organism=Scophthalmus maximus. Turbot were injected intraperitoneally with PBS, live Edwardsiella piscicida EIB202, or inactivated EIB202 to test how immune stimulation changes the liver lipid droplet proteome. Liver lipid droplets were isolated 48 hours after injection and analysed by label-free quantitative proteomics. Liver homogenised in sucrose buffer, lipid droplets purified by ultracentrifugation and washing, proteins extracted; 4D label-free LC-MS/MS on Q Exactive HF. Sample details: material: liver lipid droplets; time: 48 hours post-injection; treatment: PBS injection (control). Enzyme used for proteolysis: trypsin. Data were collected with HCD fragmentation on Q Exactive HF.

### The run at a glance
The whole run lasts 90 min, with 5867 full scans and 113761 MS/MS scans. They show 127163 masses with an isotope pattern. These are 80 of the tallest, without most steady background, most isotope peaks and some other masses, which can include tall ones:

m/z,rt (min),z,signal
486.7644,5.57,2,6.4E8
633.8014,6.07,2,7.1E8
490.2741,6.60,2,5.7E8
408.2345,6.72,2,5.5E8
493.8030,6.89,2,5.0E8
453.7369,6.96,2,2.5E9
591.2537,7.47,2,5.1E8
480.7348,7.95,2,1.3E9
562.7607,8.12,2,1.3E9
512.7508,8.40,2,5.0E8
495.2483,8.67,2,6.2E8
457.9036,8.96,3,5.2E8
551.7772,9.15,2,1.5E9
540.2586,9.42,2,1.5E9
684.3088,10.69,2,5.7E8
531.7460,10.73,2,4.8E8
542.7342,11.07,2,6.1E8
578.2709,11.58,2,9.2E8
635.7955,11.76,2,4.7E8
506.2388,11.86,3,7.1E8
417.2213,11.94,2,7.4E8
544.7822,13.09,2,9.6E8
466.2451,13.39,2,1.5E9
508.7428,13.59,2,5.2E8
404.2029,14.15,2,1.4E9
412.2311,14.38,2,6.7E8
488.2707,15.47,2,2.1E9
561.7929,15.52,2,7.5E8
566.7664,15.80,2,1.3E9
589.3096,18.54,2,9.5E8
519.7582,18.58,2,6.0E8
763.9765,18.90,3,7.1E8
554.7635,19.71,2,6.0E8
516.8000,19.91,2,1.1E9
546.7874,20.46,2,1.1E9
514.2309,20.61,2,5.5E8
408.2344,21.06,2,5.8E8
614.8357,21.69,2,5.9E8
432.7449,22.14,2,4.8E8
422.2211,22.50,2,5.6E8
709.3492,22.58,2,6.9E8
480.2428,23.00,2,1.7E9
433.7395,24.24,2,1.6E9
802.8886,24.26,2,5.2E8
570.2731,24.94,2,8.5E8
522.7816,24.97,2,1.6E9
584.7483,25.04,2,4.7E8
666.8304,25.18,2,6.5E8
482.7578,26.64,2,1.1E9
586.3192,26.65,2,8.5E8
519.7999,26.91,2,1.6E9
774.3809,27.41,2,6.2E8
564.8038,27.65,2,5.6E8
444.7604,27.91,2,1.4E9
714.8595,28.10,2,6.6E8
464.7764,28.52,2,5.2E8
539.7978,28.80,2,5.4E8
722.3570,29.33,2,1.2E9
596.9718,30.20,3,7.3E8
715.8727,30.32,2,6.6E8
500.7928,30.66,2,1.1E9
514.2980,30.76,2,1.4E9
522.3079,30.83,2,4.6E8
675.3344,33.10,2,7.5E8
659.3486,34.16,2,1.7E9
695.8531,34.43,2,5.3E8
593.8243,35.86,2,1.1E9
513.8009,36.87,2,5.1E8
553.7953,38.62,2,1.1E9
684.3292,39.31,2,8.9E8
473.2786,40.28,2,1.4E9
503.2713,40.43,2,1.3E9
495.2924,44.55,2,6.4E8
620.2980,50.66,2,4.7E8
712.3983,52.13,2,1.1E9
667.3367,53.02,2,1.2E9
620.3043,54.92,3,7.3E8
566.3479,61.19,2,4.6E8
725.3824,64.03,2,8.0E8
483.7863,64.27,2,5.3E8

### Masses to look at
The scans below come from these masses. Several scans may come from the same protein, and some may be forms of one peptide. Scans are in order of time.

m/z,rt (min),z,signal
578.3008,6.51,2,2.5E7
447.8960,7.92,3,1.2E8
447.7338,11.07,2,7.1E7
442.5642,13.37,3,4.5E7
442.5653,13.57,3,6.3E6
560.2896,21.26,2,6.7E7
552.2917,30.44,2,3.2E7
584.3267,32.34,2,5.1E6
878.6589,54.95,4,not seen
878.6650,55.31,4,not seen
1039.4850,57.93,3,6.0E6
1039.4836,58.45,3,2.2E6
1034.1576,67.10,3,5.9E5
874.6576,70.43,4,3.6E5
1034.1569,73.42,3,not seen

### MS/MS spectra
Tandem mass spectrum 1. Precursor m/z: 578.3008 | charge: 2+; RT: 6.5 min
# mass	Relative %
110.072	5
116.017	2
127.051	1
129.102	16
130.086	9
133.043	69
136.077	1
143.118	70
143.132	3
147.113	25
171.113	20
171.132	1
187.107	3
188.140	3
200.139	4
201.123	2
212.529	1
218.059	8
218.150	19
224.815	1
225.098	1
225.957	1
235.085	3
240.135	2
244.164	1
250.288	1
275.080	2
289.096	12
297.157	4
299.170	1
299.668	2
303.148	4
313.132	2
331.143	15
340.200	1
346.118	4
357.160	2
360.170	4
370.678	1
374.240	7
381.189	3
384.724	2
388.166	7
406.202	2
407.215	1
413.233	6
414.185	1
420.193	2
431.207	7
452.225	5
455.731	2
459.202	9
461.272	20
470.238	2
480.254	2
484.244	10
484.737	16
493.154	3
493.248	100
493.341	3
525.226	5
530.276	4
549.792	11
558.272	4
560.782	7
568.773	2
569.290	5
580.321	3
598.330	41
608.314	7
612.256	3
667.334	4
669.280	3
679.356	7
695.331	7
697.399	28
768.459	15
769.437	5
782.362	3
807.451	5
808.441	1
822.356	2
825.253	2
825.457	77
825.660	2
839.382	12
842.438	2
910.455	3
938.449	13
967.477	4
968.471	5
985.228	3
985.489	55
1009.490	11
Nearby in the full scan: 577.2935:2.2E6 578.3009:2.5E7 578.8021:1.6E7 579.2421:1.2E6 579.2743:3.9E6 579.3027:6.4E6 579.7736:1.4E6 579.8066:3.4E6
Candidate: GLC(+57.02)GAVHSGVAK
Estimated probability: 0.99
From: ATP synthase F(1) complex subunit gamma, mitochondrial (F2P81_018955, A0A6A4SDI9)
Labelled peaks:
immonium H	110.07
y1-H2O	129.10
y1-NH3	130.09
immonium C(cam)	133.04
a2	143.12
y1	147.11
b2	171.11
y2-H2O	200.14
y2-NH3	201.12
internal C(+57.02)G	218.06
y2	218.15
internal HS	225.10
internal C(+57.02)GA	289.10
y6^2	299.67
a3	303.15
b3-H2O	313.13
b3	331.14
y7-H2O^2	340.20
a4	360.17
y4	374.24
internal VHSG	381.19
y8^2	384.72
b4	388.17
y9^2	413.23
b9^2	420.19
a5	431.21
b5	459.20
y5	461.27
y10-H2O^2	484.24
y10-NH3^2	484.74
y10^2	493.25
a6	530.28
y11^2	549.79
b6	558.27
precursor-H2O^2	569.29
y6-H2O	580.32
y6	598.33
a7	667.33
b7	695.33
y7	697.40
b8	782.36
y9-H2O	807.45
y9	825.46
b9	839.38
a10	910.46
b10	938.45
y10-H2O	967.48
y10-NH3	968.47
y10	985.49
b11	1009.49

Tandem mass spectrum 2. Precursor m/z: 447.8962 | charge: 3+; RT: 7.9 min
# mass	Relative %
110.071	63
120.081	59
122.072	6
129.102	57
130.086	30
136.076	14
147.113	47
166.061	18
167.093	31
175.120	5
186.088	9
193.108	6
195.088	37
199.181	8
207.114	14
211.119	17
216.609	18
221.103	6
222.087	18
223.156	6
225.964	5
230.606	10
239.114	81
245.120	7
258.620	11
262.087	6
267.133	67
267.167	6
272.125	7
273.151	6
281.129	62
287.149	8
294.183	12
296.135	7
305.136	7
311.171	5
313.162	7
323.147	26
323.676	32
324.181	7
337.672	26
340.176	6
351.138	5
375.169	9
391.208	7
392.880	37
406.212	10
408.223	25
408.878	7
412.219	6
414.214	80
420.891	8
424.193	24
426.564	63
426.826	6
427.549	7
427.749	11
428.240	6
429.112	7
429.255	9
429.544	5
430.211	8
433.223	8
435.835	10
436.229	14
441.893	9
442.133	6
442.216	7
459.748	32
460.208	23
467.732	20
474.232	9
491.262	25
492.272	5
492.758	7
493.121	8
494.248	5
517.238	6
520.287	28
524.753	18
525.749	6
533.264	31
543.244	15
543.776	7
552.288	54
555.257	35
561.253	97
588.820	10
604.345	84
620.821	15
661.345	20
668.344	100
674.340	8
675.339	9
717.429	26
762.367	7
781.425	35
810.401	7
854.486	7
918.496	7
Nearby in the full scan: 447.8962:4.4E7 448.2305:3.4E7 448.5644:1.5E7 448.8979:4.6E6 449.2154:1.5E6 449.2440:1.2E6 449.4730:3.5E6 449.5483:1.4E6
Candidate: THGQHILM(+15.99)NFK
Estimated probability: 0.99
From: ATP synthase F(1) complex subunit gamma, mitochondrial (F2P81_018955, A0A6A4SDI9)
Labelled peaks:
immonium H	110.07
immonium F	120.08
y1-H2O	129.10
y1-NH3	130.09
y1	147.11
internal HG-CO	167.09
internal GQ	186.09
internal HG	195.09
a2	211.12
b2-H2O	221.10
b2	239.11
internal M(+15.99)N	262.09
b5-H2O^2	272.13
b5^2	281.13
y2	294.18
b3	296.14
internal HGQ	323.15
b6^2	337.67
internal LM(+15.99)N	375.17
y3	408.22
y10^3	414.21
b4	424.19
precursor-CH4SO^3	426.56
y7-CH4SO^2	427.75
internal GQHI	436.23
precursor-H2O^3	441.89
precursor-NH3^3	442.22
y7^2	459.75
internal HGQH	460.21
b8^2	467.73
y4-CH4SO	491.26
y9-CH4SO^2	520.29
b9^2	524.75
b5-H2O	543.24
y9-NH3^2	543.78
y9^2	552.29
y4	555.26
b5	561.25
y10-CH4SO^2	588.82
y5-CH4SO	604.35
y10^2	620.82
y5	668.34
b6	674.34
y6-CH4SO	717.43
y6	781.43
y7-CH4SO	854.49
y7	918.50

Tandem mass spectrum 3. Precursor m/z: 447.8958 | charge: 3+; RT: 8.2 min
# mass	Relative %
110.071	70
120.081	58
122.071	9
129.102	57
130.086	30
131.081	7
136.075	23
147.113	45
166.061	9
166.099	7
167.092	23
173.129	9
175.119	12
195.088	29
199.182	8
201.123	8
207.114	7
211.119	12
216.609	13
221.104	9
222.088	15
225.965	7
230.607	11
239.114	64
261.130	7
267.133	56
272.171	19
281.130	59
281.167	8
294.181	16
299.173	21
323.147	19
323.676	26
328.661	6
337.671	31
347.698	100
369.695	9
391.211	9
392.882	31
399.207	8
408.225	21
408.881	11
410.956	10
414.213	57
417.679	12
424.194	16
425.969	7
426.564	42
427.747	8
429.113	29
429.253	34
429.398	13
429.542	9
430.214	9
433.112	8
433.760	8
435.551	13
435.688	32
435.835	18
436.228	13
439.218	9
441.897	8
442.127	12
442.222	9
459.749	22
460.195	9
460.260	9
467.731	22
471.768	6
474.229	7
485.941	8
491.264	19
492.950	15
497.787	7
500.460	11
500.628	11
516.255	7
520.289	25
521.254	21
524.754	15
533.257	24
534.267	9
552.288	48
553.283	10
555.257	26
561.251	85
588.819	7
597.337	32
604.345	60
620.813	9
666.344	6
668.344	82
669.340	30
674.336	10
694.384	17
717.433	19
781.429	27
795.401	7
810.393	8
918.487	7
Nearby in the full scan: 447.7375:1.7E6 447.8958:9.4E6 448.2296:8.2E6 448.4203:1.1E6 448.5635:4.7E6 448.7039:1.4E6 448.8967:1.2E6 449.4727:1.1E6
Same precursor as scan 2 and at about the same time. The peaks in common include that scan's y4, y5, y6, y7, y7^2, y9^2, y10^2 and y10^3.
Candidate: THGQHILM(+15.99)NFK
Estimated probability: 0.99
From: ATP synthase F(1) complex subunit gamma, mitochondrial (F2P81_018955, A0A6A4SDI9)
Labelled peaks:
immonium H	110.07
immonium F	120.08
y1-H2O	129.10
y1-NH3	130.09
y1	147.11
a2	211.12
b2-H2O	221.10
b2	239.11
b5^2	281.13
y2	294.18
internal HGQ	323.15
b6^2	337.67
y3	408.23
y10^3	414.21
b4	424.19
precursor-CH4SO^3	426.56
y7-CH4SO^2	427.75
internal GQHI	436.23
precursor-H2O^3	441.90
precursor-NH3^3	442.22
y7^2	459.75
b8^2	467.73
y4-CH4SO	491.26
y9-CH4SO^2	520.29
b9^2	524.75
a5	533.26
y9^2	552.29
y4	555.26
b5	561.25
y10-CH4SO^2	588.82
y5-CH4SO	604.35
y10^2	620.81
y5	668.34
b6	674.34
y6-CH4SO	717.43
y6	781.43
y7	918.49

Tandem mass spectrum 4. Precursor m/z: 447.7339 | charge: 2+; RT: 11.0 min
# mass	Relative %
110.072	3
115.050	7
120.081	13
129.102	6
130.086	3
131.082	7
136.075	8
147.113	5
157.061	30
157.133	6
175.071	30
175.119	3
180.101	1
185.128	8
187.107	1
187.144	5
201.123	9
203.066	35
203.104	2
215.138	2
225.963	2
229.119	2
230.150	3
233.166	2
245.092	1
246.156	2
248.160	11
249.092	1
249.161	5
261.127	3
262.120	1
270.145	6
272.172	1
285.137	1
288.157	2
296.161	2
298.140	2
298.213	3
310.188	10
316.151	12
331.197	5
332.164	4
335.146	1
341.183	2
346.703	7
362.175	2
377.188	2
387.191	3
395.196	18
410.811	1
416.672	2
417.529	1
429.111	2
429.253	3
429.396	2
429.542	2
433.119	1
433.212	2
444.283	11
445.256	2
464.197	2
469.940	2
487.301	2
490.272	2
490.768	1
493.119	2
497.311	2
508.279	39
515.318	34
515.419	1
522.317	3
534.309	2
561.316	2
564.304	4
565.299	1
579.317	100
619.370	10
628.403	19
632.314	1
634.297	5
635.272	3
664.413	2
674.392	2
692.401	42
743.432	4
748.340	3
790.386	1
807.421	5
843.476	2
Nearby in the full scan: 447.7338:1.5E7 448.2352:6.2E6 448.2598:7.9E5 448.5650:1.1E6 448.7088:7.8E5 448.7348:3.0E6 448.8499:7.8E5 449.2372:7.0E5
Candidate: SDIALM(+15.99)TK
Estimated probability: 0.99
From: ATP synthase F(1) complex subunit gamma, mitochondrial (F2P81_018955, A0A6A4SDI9)
Labelled peaks:
y1-H2O	129.10
y1-NH3	130.09
y1	147.11
internal IA-CO	157.13
a2	175.07
internal IA	185.13
internal DI-CO	201.12
b2	203.07
internal DI	229.12
y2-H2O	230.15
y2	248.16
internal M(+15.99)T	249.09
internal LM(+15.99)	261.13
a3	288.16
b3-H2O	298.14
internal IAL	298.21
b3	316.15
y3-CH4SO	331.20
internal ALM(+15.99)	332.16
y6^2	346.70
internal LM(+15.99)T	362.18
y3-H2O	377.19
b4	387.19
y3	395.20
internal ALM(+15.99)T	433.21
y4-CH4SO	444.28
y4-H2O	490.27
y4	508.28
y5-CH4SO	515.32
y5	579.32
y6-CH4SO	628.40
y6-H2O	674.39
y6	692.40
y7-CH4SO	743.43
y7	807.42

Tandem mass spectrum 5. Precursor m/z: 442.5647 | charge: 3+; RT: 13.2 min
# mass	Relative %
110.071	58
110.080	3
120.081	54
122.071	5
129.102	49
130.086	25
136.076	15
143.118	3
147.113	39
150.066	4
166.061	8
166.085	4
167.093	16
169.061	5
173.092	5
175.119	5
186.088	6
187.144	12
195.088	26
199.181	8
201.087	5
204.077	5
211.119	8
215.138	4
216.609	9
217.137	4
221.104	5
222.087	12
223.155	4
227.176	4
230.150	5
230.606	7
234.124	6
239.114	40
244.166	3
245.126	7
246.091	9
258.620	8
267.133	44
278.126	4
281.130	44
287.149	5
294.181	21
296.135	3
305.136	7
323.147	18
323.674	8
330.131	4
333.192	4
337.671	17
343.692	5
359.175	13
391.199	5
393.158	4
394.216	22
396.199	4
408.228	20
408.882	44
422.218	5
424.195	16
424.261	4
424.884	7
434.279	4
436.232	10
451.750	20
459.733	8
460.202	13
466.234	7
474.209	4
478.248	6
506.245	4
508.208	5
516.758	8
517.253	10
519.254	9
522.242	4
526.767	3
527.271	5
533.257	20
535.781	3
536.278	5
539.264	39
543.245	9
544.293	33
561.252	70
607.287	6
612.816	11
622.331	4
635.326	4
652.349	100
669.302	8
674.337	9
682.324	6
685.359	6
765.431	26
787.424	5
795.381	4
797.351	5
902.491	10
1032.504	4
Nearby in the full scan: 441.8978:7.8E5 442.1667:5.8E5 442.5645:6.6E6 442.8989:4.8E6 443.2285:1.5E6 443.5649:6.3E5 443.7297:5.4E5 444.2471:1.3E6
Against scan 3, this peptide measures about 15.99 Da lighter. The peaks in common include that scan's b4, b5, b5^2, b6, b6^2, y1, y2 and y3. Shifted by that mass, divided by the ion's charge: scan 3's b8^2 to 459.73, b9^2 to 516.76, y4 to 539.26, y5 to 652.35, y6 to 765.43.
Candidate: THGQHILMNFK
Estimated probability: 0.99
From: ATP synthase F(1) complex subunit gamma, mitochondrial (F2P81_018955, A0A6A4SDI9)
Labelled peaks:
immonium H	110.07
immonium F	120.08
y1-H2O	129.10
y1-NH3	130.09
y1	147.11
internal HG-CO	167.09
internal GQ	186.09
internal HG	195.09
internal IL-CO	199.18
a2	211.12
b2-H2O	221.10
internal IL	227.18
b2	239.11
internal MN	246.09
b3-H2O	278.13
b5^2	281.13
y2	294.18
b3	296.14
internal HGQ	323.15
b6^2	337.67
internal LMN	359.18
y3-NH3	391.20
internal MNF	393.16
b7^2	394.22
a4	396.20
y3	408.23
y10^3	408.88
b4	424.20
internal GQHI	436.23
y7^2	451.75
b8^2	459.73
internal HGQH	460.20
internal LMNF	506.25
b9^2	516.76
y4-NH3	522.24
a5	533.26
y9-NH3^2	535.78
y9-NH3^2+i	536.28
y4	539.26
b5-H2O	543.25
y9^2	544.29
b5	561.25
y10^2	612.82
y5-NH3	635.33
y5	652.35
b6	674.34
y6	765.43
b7	787.42
y7	902.49
b9	1032.50

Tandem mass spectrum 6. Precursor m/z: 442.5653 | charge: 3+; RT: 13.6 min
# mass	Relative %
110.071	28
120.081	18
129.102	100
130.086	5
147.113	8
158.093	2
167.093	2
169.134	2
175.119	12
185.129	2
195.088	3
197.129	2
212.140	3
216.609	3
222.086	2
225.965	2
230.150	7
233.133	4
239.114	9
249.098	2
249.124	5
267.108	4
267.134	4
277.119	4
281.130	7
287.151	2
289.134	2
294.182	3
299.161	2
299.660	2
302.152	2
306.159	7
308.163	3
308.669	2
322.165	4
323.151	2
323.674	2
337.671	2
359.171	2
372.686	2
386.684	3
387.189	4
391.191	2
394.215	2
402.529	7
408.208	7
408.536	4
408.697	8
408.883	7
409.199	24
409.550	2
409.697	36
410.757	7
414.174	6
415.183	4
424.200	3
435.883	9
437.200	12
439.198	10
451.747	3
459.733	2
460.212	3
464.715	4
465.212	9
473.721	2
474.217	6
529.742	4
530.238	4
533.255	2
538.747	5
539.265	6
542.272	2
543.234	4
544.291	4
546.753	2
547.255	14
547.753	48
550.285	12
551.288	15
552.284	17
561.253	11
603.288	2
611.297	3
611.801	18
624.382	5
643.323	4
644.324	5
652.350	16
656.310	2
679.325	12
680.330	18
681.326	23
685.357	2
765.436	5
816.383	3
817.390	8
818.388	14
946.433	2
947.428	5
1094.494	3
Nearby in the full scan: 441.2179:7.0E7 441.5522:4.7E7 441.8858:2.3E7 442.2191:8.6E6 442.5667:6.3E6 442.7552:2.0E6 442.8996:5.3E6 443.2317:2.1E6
The same precursor as scan 5 and at about the same time. Recurring here: that scan's y1, y2, y4, y5, y6, y7^2, y9^2 and y10^3.
Candidate: THGQHILMNFK
Estimated probability: 0.99
From: ATP synthase F(1) complex subunit gamma, mitochondrial (F2P81_018955, A0A6A4SDI9)
Labelled peaks:
immonium H	110.07
immonium F	120.08
y1-H2O	129.10
y1-NH3	130.09
y1	147.11
b2	239.11
b5^2	281.13
y2	294.18
b6^2	337.67
b7^2	394.22
y10^3	408.88
b4	424.20
y7^2	451.75
b8^2	459.73
a5	533.26
y4	539.27
y9^2	544.29
b5	561.25
y5	652.35
y6	765.44
Probably co-isolated: TKFEHELMMR (3+), giving y1 175.12, b2 230.15, y2 306.16, y3 437.20, y4 550.29, b5 643.32, y5 679.33, y6 816.38

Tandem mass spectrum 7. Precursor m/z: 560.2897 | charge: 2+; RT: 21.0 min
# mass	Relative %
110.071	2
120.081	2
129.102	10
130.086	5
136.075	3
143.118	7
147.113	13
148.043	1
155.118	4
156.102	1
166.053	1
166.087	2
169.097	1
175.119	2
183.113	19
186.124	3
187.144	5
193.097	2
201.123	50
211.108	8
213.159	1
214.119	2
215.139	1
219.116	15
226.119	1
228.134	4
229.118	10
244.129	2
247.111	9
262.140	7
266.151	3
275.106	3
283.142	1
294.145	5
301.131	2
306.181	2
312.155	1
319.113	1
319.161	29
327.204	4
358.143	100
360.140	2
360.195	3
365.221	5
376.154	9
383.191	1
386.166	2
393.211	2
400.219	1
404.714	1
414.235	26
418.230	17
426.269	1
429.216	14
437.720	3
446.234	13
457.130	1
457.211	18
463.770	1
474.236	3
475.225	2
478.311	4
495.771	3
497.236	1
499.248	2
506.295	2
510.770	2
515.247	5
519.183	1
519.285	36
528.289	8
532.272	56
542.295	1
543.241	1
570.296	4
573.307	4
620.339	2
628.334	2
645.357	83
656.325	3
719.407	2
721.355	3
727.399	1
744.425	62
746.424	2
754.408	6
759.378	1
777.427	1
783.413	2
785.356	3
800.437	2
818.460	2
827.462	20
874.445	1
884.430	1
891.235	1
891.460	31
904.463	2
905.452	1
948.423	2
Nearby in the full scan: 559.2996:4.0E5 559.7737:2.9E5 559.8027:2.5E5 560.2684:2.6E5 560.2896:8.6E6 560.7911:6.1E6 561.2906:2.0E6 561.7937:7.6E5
Candidate: EVM(+15.99)VINVGDK
Estimated probability: 0.99
From: ATP synthase F(1) complex subunit gamma, mitochondrial (F2P81_018955, A0A6A4SDI9)
Labelled peaks:
y1-H2O	129.10
y1-NH3	130.09
y1	147.11
internal NV-CO	186.12
a2	201.12
b2-H2O	211.11
internal VI	213.16
internal NV	214.12
internal VM(+15.99)-CO	219.12
internal IN	228.13
b2	229.12
y2-H2O	244.13
internal VM(+15.99)	247.11
y2	262.14
b3-CH4SO	312.16
y3	319.16
internal VIN	327.20
b3-H2O	358.14
internal M(+15.99)VI	360.20
b3	376.15
internal NVGD	386.17
y4-H2O	400.22
y8-CH4SO^2	414.24
y4	418.23
internal VINV	426.27
y8-NH3^2	437.72
y8^2	446.23
b4-H2O	457.21
y9-CH4SO^2	463.77
internal M(+15.99)VIN	474.24
b4	475.23
y9^2	495.77
y5-NH3	515.25
precursor-CH4SO^2	528.29
y5	532.27
b5-H2O	570.30
y6-NH3	628.33
y6	645.36
y7-NH3	727.40
y7	744.43
b7-H2O	783.41
y8-CH4SO	827.46
y8	891.46

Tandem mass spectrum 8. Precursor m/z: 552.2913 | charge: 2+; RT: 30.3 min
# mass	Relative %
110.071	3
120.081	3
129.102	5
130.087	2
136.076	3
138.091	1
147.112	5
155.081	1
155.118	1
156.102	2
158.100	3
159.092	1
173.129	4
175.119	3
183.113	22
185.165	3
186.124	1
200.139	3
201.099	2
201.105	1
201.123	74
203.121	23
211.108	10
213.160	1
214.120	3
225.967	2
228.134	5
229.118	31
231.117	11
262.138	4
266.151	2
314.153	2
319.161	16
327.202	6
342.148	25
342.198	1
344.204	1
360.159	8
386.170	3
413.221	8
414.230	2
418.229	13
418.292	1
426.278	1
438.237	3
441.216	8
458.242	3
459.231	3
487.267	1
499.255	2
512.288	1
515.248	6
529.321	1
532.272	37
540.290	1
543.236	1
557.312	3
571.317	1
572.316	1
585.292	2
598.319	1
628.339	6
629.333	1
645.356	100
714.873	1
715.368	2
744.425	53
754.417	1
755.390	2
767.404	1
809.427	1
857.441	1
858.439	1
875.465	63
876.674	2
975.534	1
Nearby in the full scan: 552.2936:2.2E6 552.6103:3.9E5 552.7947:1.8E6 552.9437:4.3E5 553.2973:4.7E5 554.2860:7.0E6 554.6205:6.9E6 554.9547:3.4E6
Compared with scan 7, this peptide measures about 16.00 Da lighter. Recurring here: that scan's b2, y1, y2, y3, y4, y5, y6 and y7. Moved by the same mass, divided by the ion's charge: scan 7's b3 to 360.16, b4 to 459.23, y8 to 875.47, y8^2 to 438.24.
Candidate: EVMVINVGDK
Estimated probability: 0.99
From: ATP synthase F(1) complex subunit gamma, mitochondrial (F2P81_018955, A0A6A4SDI9)
Labelled peaks:
y1-H2O	129.10
y1-NH3	130.09
y1	147.11
internal VI-CO	185.17
internal NV-CO	186.12
internal IN-CO	200.14
a2	201.12
internal VM-CO	203.12
b2-H2O	211.11
internal VI	213.16
internal NV	214.12
internal IN	228.13
b2	229.12
internal VM	231.12
y2	262.14
y3	319.16
internal VIN	327.20
b3-H2O	342.15
b3	360.16
y4	418.23
y8^2	438.24
b4-H2O	441.22
internal MVIN	458.24
b4	459.23
y5-NH3	515.25
y5	532.27
b5	572.32
y6	645.36
y7	744.43
y8-NH3	858.44
y8	875.47

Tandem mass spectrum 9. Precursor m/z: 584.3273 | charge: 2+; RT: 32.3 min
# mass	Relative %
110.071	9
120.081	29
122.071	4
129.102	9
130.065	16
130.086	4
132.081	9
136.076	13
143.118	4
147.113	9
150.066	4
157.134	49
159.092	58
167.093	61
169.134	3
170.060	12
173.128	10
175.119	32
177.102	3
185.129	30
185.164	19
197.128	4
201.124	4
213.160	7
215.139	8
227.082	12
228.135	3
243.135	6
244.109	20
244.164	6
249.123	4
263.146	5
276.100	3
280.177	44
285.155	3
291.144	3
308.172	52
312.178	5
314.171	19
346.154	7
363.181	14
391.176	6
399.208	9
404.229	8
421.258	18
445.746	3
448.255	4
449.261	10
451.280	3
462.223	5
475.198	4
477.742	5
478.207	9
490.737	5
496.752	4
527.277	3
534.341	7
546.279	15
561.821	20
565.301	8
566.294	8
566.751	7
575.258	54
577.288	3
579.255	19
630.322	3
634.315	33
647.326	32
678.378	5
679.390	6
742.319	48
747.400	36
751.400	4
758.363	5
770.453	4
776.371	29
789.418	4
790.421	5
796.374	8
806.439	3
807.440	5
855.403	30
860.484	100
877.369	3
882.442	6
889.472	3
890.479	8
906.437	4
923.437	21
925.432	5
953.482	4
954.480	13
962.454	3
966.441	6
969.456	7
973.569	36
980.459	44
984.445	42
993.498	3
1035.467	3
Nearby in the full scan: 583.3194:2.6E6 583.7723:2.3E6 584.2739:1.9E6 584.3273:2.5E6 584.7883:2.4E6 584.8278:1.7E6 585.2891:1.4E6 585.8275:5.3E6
Candidate: H(+57.02)LLIGVTSDR
Estimated probability: 0.55
Competing matches: (+57.02)-HLLIGVTSDR (0.35)
From: ATP synthase F(1) complex subunit gamma, mitochondrial (F2P81_018955, A0A6A4SDI9)
Labelled peaks (first sequence):
immonium H	110.07
a1	167.09
y1	175.12
a2	280.18
b2	308.17
b3	421.26
b4	534.34
y5	577.29
y6	634.32
y7	747.40
y8	860.48
y9	973.57

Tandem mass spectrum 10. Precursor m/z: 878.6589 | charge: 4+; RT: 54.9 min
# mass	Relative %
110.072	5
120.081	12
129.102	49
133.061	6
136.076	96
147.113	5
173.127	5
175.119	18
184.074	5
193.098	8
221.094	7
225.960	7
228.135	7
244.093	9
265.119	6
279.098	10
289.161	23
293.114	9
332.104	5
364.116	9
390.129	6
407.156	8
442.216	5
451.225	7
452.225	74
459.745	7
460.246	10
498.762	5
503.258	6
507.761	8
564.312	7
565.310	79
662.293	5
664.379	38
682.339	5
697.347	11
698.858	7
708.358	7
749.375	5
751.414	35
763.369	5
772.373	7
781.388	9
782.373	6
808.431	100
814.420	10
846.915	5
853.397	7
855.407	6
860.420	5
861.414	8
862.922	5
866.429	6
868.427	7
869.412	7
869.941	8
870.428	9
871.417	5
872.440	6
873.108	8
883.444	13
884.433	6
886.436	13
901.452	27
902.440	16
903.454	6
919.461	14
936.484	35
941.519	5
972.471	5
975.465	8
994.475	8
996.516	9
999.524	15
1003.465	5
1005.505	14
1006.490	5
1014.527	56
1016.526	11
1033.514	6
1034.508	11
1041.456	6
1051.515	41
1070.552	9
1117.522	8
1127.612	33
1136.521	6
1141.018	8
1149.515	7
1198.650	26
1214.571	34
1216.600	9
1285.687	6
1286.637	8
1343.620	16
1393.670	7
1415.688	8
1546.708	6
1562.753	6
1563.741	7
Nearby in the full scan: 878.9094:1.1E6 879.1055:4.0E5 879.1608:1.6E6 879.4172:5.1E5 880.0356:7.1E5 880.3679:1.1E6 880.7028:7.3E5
Candidate: KPPTFGDASIIASEM(+15.99)INC(+57.02)GYEYDQGSVIYNR
Estimated probability: 0.99
From: ATP synthase F(1) complex subunit gamma, mitochondrial (F2P81_018955, A0A6A4SDI9)
Labelled peaks:
immonium F	120.08
immonium Y	136.08
y1	175.12
internal GY-CO	193.10
internal GY	221.09
internal IN	228.14
internal DQ	244.09
internal YE-CO	265.12
internal YD	279.10
y2	289.16
internal YE	293.11
internal NC(+57.02)G	332.10
internal SEM(+15.99)	364.12
internal YDQ	407.16
b9-H2O^2	442.22
b9^2	451.23
y3	452.23
y8-H2O^2	459.75
b10-H2O^2	498.76
b10^2	507.76
b11^2	564.31
y4	565.31
y5	664.38
b14-H2O^2	698.86
y6	751.41
b15-H2O^2	772.37
b15^2	781.39
y7	808.43
b8	814.42
b9-H2O	883.44
b17-NH3^2	886.44
b9	901.45
y8-NH3	919.46
y8	936.48
b19-H2O^2	994.48
b10-H2O	996.52
b19^2	1003.47
b10	1014.53
y9-H2O	1033.51
y9-NH3	1034.51
y9	1051.52
b11	1127.61
b21-NH3^2	1141.02
b21^2	1149.52
b12	1198.65
y10	1214.57
b13	1285.69
y11	1343.62
y13-NH3	1546.71

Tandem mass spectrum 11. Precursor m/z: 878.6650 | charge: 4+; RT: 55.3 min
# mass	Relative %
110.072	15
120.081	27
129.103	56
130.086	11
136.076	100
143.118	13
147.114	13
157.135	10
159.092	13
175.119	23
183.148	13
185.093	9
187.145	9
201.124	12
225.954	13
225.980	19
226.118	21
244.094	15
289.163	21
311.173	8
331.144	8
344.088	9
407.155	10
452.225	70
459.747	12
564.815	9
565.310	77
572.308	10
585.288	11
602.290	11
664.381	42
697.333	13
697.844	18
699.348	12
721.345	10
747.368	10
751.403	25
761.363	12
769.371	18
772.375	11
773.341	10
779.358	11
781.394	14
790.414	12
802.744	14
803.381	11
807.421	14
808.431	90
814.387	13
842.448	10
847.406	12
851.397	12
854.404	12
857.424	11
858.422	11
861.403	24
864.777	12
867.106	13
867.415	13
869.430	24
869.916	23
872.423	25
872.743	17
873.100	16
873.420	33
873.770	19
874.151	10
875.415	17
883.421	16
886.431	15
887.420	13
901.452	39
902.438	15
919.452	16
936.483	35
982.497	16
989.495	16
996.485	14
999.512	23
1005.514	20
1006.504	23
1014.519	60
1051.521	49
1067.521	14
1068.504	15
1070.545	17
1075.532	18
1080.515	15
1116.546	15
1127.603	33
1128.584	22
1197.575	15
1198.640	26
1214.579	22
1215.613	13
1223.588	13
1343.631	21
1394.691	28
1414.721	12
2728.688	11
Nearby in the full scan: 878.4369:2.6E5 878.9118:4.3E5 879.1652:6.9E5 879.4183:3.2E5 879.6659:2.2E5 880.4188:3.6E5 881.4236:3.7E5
The same precursor as scan 10 and at about the same time. Shared peaks include scan 10's y4, y5, y6, y7, y8, y9, y10 and y11.
Candidate: KPPTFGDASIIASEM(+15.99)INC(+57.02)GYEYDQGSVIYNR
Estimated probability: 0.90
From: ATP synthase F(1) complex subunit gamma, mitochondrial (F2P81_018955, A0A6A4SDI9)
Labelled peaks:
immonium F	120.08
immonium Y	136.08
y1	175.12
internal SI	201.12
internal DQ	244.09
y2	289.16
internal YDQ	407.16
y3	452.23
y8-H2O^2	459.75
y4	565.31
y5	664.38
b14-NH3^2	699.35
y6	751.40
b15-H2O^2	772.38
y13-H2O^2	773.34
b15^2	781.39
y7-H2O	790.41
y7	808.43
precursor-H2O^4	874.15
b9-H2O	883.42
b17-NH3^2	886.43
b9	901.45
y8-NH3	919.45
y8	936.48
b10	1014.52
y9	1051.52
b11	1127.60
y10-NH3	1197.58
b12	1198.64
y10	1214.58
y11	1343.63
b14	1414.72

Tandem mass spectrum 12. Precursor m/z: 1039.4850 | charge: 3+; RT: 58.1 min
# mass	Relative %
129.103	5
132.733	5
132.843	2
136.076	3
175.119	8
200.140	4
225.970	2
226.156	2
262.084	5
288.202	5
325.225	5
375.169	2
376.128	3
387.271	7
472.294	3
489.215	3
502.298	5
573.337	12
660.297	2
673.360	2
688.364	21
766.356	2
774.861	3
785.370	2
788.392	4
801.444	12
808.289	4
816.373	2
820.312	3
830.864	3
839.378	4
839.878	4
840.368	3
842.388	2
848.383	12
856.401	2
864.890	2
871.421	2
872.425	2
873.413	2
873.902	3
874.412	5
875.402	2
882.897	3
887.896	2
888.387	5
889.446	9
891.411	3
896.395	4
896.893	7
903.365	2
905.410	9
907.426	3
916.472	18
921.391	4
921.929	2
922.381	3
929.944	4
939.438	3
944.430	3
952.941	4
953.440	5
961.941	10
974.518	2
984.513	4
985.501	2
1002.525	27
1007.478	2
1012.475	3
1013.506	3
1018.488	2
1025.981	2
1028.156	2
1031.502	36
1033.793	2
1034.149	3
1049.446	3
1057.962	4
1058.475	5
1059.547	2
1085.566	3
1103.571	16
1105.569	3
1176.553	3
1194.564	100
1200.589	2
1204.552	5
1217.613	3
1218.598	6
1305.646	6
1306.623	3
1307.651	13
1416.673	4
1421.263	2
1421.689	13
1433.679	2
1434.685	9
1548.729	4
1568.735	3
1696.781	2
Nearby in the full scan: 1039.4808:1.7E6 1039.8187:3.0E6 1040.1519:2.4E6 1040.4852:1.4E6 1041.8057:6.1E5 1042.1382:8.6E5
Candidate: KPVFSNDTITN(+0.98)SENM(+15.99)NIYDDIDADVLR
Estimated probability: 0.95
From: ATP synthase F(1) complex subunit gamma, mitochondrial (F2P81_018955, A0A6A4SDI9)
Labelled peaks:
immonium Y	136.08
y1	175.12
b2	226.16
internal NM(+15.99)	262.08
y2	288.20
b3	325.23
internal M(+15.99)NI	375.17
internal NM(+15.99)N	376.13
y3	387.27
b4	472.29
internal NM(+15.99)NI	489.22
y4	502.30
y5	573.34
internal PVFSND	660.30
b6	673.36
y6	688.36
b14-NH3^2	766.36
b14^2	774.86
b7	788.39
y7	801.44
b15-H2O^2	839.38
b15-NH3^2	839.88
b15^2	848.38
b8-H2O	871.42
b8-NH3	872.43
b8	889.45
b16-H2O^2	896.40
b16-NH3^2	896.89
b16^2	905.41
y8	916.47
b17-H2O^2	952.94
b17-NH3^2	953.44
b17^2	961.94
b9-H2O	984.51
b9-NH3	985.50
b9	1002.53
y9-H2O	1013.51
y9	1031.50
precursor-NH3^3	1033.79
y18-NH3^2	1049.45
y18^2	1057.96
b10-H2O	1085.57
b10	1103.57
y10-H2O	1176.55
y10	1194.56
b11-H2O	1200.59
b11	1218.60
b12	1305.65
y11	1307.65
b13-H2O	1416.67
y12	1421.69
b13	1434.69
b14	1548.73
y13	1568.74

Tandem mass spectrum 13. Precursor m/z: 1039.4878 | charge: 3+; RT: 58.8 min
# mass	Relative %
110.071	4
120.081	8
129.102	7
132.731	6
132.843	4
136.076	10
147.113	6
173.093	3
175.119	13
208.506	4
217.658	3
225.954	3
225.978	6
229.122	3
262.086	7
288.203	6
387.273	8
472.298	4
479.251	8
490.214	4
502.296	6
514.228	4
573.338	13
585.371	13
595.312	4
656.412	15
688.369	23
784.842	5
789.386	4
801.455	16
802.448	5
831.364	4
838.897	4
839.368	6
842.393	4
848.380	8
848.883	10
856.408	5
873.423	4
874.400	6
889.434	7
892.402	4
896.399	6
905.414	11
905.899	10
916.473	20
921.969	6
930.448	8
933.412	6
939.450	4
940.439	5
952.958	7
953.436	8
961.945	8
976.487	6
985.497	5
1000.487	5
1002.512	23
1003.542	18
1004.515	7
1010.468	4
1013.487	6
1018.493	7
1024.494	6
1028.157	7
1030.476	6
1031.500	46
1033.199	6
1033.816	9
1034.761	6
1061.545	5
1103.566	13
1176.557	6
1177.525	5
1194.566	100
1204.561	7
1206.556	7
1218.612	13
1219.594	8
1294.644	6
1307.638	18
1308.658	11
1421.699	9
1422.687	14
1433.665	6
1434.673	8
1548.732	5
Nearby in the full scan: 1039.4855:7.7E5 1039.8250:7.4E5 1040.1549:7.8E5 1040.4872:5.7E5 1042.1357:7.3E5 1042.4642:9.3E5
The same precursor as scan 12. Recurring here: that scan's y5, y6, y7, y8, y9, y10, y11 and y12.
Candidate: KPVFSNDTITN(+0.98)SENM(+15.99)NIYDDIDADVLR
Estimated probability: 0.90
From: ATP synthase F(1) complex subunit gamma, mitochondrial (F2P81_018955, A0A6A4SDI9)
Labelled peaks:
immonium F	120.08
immonium Y	136.08
y1	175.12
internal NM(+15.99)	262.09
y2	288.20
y3	387.27
b4	472.30
y4	502.30
y5	573.34
y6	688.37
y7	801.46
b15-H2O^2	839.37
b15^2	848.38
b15^2+i	848.88
b8	889.43
b16-H2O^2	896.40
b16^2	905.41
y8	916.47
b17-NH3^2	953.44
b17^2	961.95
b9-NH3	985.50
b9	1002.51
y9-H2O	1013.49
y9	1031.50
precursor-NH3^3	1033.82
b10	1103.57
y10-H2O	1176.56
y10-NH3	1177.53
y10	1194.57
b11	1218.61
y11	1307.64
y12	1421.70
b13	1434.67
b14	1548.73

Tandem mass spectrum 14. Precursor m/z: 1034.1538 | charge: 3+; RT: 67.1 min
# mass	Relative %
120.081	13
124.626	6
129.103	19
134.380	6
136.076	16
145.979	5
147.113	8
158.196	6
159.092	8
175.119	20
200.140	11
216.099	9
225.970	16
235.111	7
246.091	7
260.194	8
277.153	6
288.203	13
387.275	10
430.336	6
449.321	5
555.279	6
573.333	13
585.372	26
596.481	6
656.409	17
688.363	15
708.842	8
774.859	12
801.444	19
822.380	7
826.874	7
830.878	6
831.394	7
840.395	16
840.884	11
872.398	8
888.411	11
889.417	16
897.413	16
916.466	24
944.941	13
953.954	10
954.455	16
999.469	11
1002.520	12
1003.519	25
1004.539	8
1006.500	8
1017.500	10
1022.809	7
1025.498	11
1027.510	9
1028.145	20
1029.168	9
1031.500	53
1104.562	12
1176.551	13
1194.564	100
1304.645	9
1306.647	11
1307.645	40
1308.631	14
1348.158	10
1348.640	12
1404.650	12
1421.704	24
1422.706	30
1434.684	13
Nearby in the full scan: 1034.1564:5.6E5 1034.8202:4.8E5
Compared with scan 12, the neutral mass is about 15.99 Da lighter. The peaks in common include that scan's y5, y6, y7, y8, y9, y10, y11 and y12. Moved by the same mass, divided by the ion's charge: scan 12's b15^2 to 840.40, b16^2 to 897.41, b17^2 to 953.95.
Candidate: KPVFSN(+0.98)DTITNSENMNIYDDIDADVLR
Estimated probability: 0.70
Competing matches: KPVFSNDTITN(+0.98)SENMNIYDDIDADVLR (0.10); KPVFSNDTITNSEN(+0.98)MNIYDDIDADVLR (0.05)
From: ATP synthase F(1) complex subunit gamma, mitochondrial (F2P81_018955, A0A6A4SDI9)
Labelled peaks (first sequence):
immonium F	120.08
immonium Y	136.08
y1	175.12
internal TN	216.10
internal NM	246.09
internal IY	277.15
y2	288.20
y3	387.28
y5	573.33
y6	688.36
b13-H2O^2	708.84
b14^2	774.86
y7	801.44
b15^2	840.40
b8-H2O	872.40
b16-H2O^2	888.41
y15-H2O^2	889.42
b16^2	897.41
y8	916.47
b17-H2O^2	944.94
b17^2	953.95
b17^2+i	954.46
b9	1003.52
precursor-H2O^3	1028.15
y9	1031.50
b10	1104.56
y10-H2O	1176.55
y10	1194.56
y11	1307.65
y12-NH3	1404.65
y12	1421.70
y12+i	1422.71
b13	1434.68

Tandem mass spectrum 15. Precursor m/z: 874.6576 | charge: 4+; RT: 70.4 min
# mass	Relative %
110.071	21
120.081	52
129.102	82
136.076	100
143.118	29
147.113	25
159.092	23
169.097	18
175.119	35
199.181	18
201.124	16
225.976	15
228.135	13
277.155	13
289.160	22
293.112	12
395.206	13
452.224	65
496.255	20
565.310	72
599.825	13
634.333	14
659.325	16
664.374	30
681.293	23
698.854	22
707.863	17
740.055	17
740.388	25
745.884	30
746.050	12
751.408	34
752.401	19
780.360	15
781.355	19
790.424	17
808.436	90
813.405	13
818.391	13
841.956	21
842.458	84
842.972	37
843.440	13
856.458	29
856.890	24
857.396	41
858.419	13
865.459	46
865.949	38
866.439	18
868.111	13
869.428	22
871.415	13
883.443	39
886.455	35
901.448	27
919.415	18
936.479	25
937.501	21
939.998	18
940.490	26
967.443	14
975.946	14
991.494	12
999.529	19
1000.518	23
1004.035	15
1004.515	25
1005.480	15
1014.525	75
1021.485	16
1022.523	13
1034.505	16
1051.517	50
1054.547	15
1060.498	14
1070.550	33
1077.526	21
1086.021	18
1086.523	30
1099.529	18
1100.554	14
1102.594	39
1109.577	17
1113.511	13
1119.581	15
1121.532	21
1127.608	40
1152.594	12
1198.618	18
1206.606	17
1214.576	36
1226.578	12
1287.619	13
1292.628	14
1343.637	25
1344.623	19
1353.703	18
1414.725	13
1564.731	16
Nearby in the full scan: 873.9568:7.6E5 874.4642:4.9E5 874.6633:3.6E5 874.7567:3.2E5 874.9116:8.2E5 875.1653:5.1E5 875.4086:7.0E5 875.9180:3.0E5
Relative to scan 10, this peptide measures about 16.01 Da lighter. The peaks in common include that scan's y4, y5, y6, y7, y8, y9, y10 and y11.
Candidate: KPPTFGDASIIASEMINC(+57.02)GYEYDQGSVIYNR
Estimated probability: 0.99
From: ATP synthase F(1) complex subunit gamma, mitochondrial (F2P81_018955, A0A6A4SDI9)
Labelled peaks:
immonium F	120.08
immonium Y	136.08
y1	175.12
b5-H2O^2	277.16
y2	289.16
y3	452.22
y4	565.31
b12^2	599.83
b13-H2O^2	634.33
y5	664.37
b14-H2O^2	698.85
b14^2	707.86
y6	751.41
y7-H2O	790.42
y7	808.44
b9-H2O	883.44
b9	901.45
y8	936.48
y16^2	975.95
b10	1014.53
y9-NH3	1034.51
y9	1051.52
b11	1127.61
y10	1214.58
y11	1343.64
b24^2	1344.62
b14	1414.73

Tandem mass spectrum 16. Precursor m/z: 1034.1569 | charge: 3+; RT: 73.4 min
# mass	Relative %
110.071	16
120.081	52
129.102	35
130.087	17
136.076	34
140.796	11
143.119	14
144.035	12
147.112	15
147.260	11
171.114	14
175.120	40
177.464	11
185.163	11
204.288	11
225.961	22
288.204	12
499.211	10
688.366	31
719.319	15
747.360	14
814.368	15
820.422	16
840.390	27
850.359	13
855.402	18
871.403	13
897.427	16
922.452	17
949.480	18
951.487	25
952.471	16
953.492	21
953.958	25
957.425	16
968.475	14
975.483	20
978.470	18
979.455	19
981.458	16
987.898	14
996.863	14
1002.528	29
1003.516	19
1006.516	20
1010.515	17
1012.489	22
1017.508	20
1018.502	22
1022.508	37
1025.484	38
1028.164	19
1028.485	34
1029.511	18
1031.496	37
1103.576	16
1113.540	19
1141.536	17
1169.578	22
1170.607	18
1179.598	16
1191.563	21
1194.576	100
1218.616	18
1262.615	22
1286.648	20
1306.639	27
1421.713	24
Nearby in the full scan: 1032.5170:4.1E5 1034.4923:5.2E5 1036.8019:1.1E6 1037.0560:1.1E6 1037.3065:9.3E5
Candidate: KPVFSNDTITN(+0.98)SENMNIYDDIDADVLR
Estimated probability: 0.50
Competing matches: KPVFSNDTITNSEN(+0.98)MNIYDDIDADVLR (0.15); KPVFSNDTITNSENMNIYDDIDADVLR at M+1 (0.15); KPVFSN(+0.98)DTITNSENMNIYDDIDADVLR (0.05)
From: ATP synthase F(1) complex subunit gamma, mitochondrial (F2P81_018955, A0A6A4SDI9)
Labelled peaks (first sequence):
immonium F	120.08
immonium Y	136.08
y1	175.12
y2	288.20
y6	688.37
b15^2	840.39
b17^2	953.96
b9	1002.53
precursor-H2O^3	1028.16
precursor-NH3^3	1028.49
y9	1031.50
b10	1103.58
y10	1194.58
b11	1218.62
y12	1421.71

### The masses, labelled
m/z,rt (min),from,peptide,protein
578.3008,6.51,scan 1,GLC(+57.02)GAVHSGVAK,"ATP synthase F(1) complex subunit gamma, mitochondrial (A0A6A4SDI9)"
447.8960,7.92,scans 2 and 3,THGQHILM(+15.99)NFK,"ATP synthase F(1) complex subunit gamma, mitochondrial (A0A6A4SDI9)"
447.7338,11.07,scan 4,SDIALM(+15.99)TK,"ATP synthase F(1) complex subunit gamma, mitochondrial (A0A6A4SDI9)"
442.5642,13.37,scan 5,THGQHILMNFK,"ATP synthase F(1) complex subunit gamma, mitochondrial (A0A6A4SDI9)"
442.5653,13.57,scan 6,THGQHILMNFK,"ATP synthase F(1) complex subunit gamma, mitochondrial (A0A6A4SDI9)"
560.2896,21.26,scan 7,EVM(+15.99)VINVGDK,"ATP synthase F(1) complex subunit gamma, mitochondrial (A0A6A4SDI9)"
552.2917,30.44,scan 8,EVMVINVGDK,"ATP synthase F(1) complex subunit gamma, mitochondrial (A0A6A4SDI9)"
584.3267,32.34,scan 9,H(+57.02)LLIGVTSDR (site uncertain),"ATP synthase F(1) complex subunit gamma, mitochondrial (A0A6A4SDI9)"
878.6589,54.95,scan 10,KPPTFGDASIIASEM(+15.99)INC(+57.02)GYEYDQGSVIYNR,"ATP synthase F(1) complex subunit gamma, mitochondrial (A0A6A4SDI9)"
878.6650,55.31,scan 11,KPPTFGDASIIASEM(+15.99)INC(+57.02)GYEYDQGSVIYNR,"ATP synthase F(1) complex subunit gamma, mitochondrial (A0A6A4SDI9)"
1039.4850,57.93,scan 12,KPVFSNDTITN(+0.98)SENM(+15.99)NIYDDIDADVLR,"ATP synthase F(1) complex subunit gamma, mitochondrial (A0A6A4SDI9)"
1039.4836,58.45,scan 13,KPVFSNDTITN(+0.98)SENM(+15.99)NIYDDIDADVLR,"ATP synthase F(1) complex subunit gamma, mitochondrial (A0A6A4SDI9)"
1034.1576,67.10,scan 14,KPVFSN(+0.98)DTITNSENMNIYDDIDADVLR (site uncertain),"ATP synthase F(1) complex subunit gamma, mitochondrial (A0A6A4SDI9)"
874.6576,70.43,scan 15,KPPTFGDASIIASEMINC(+57.02)GYEYDQGSVIYNR,"ATP synthase F(1) complex subunit gamma, mitochondrial (A0A6A4SDI9)"
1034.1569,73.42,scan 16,KPVFSNDTITN(+0.98)SENMNIYDDIDADVLR (modification uncertain),"ATP synthase F(1) complex subunit gamma, mitochondrial (A0A6A4SDI9)"

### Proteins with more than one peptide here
- Scans 1, 2, 3, 4, 5, 6, 7, 8, 9, 10, 11, 12, 13, 14, 15 and 16: 7 peptides of ATP synthase F(1) complex subunit gamma, mitochondrial (F2P81_018955, A0A6A4SDI9). These scans cover residues 87-108, 112-119, 123-132, 140-150, 155-185 and 197-223 of its 388 residues.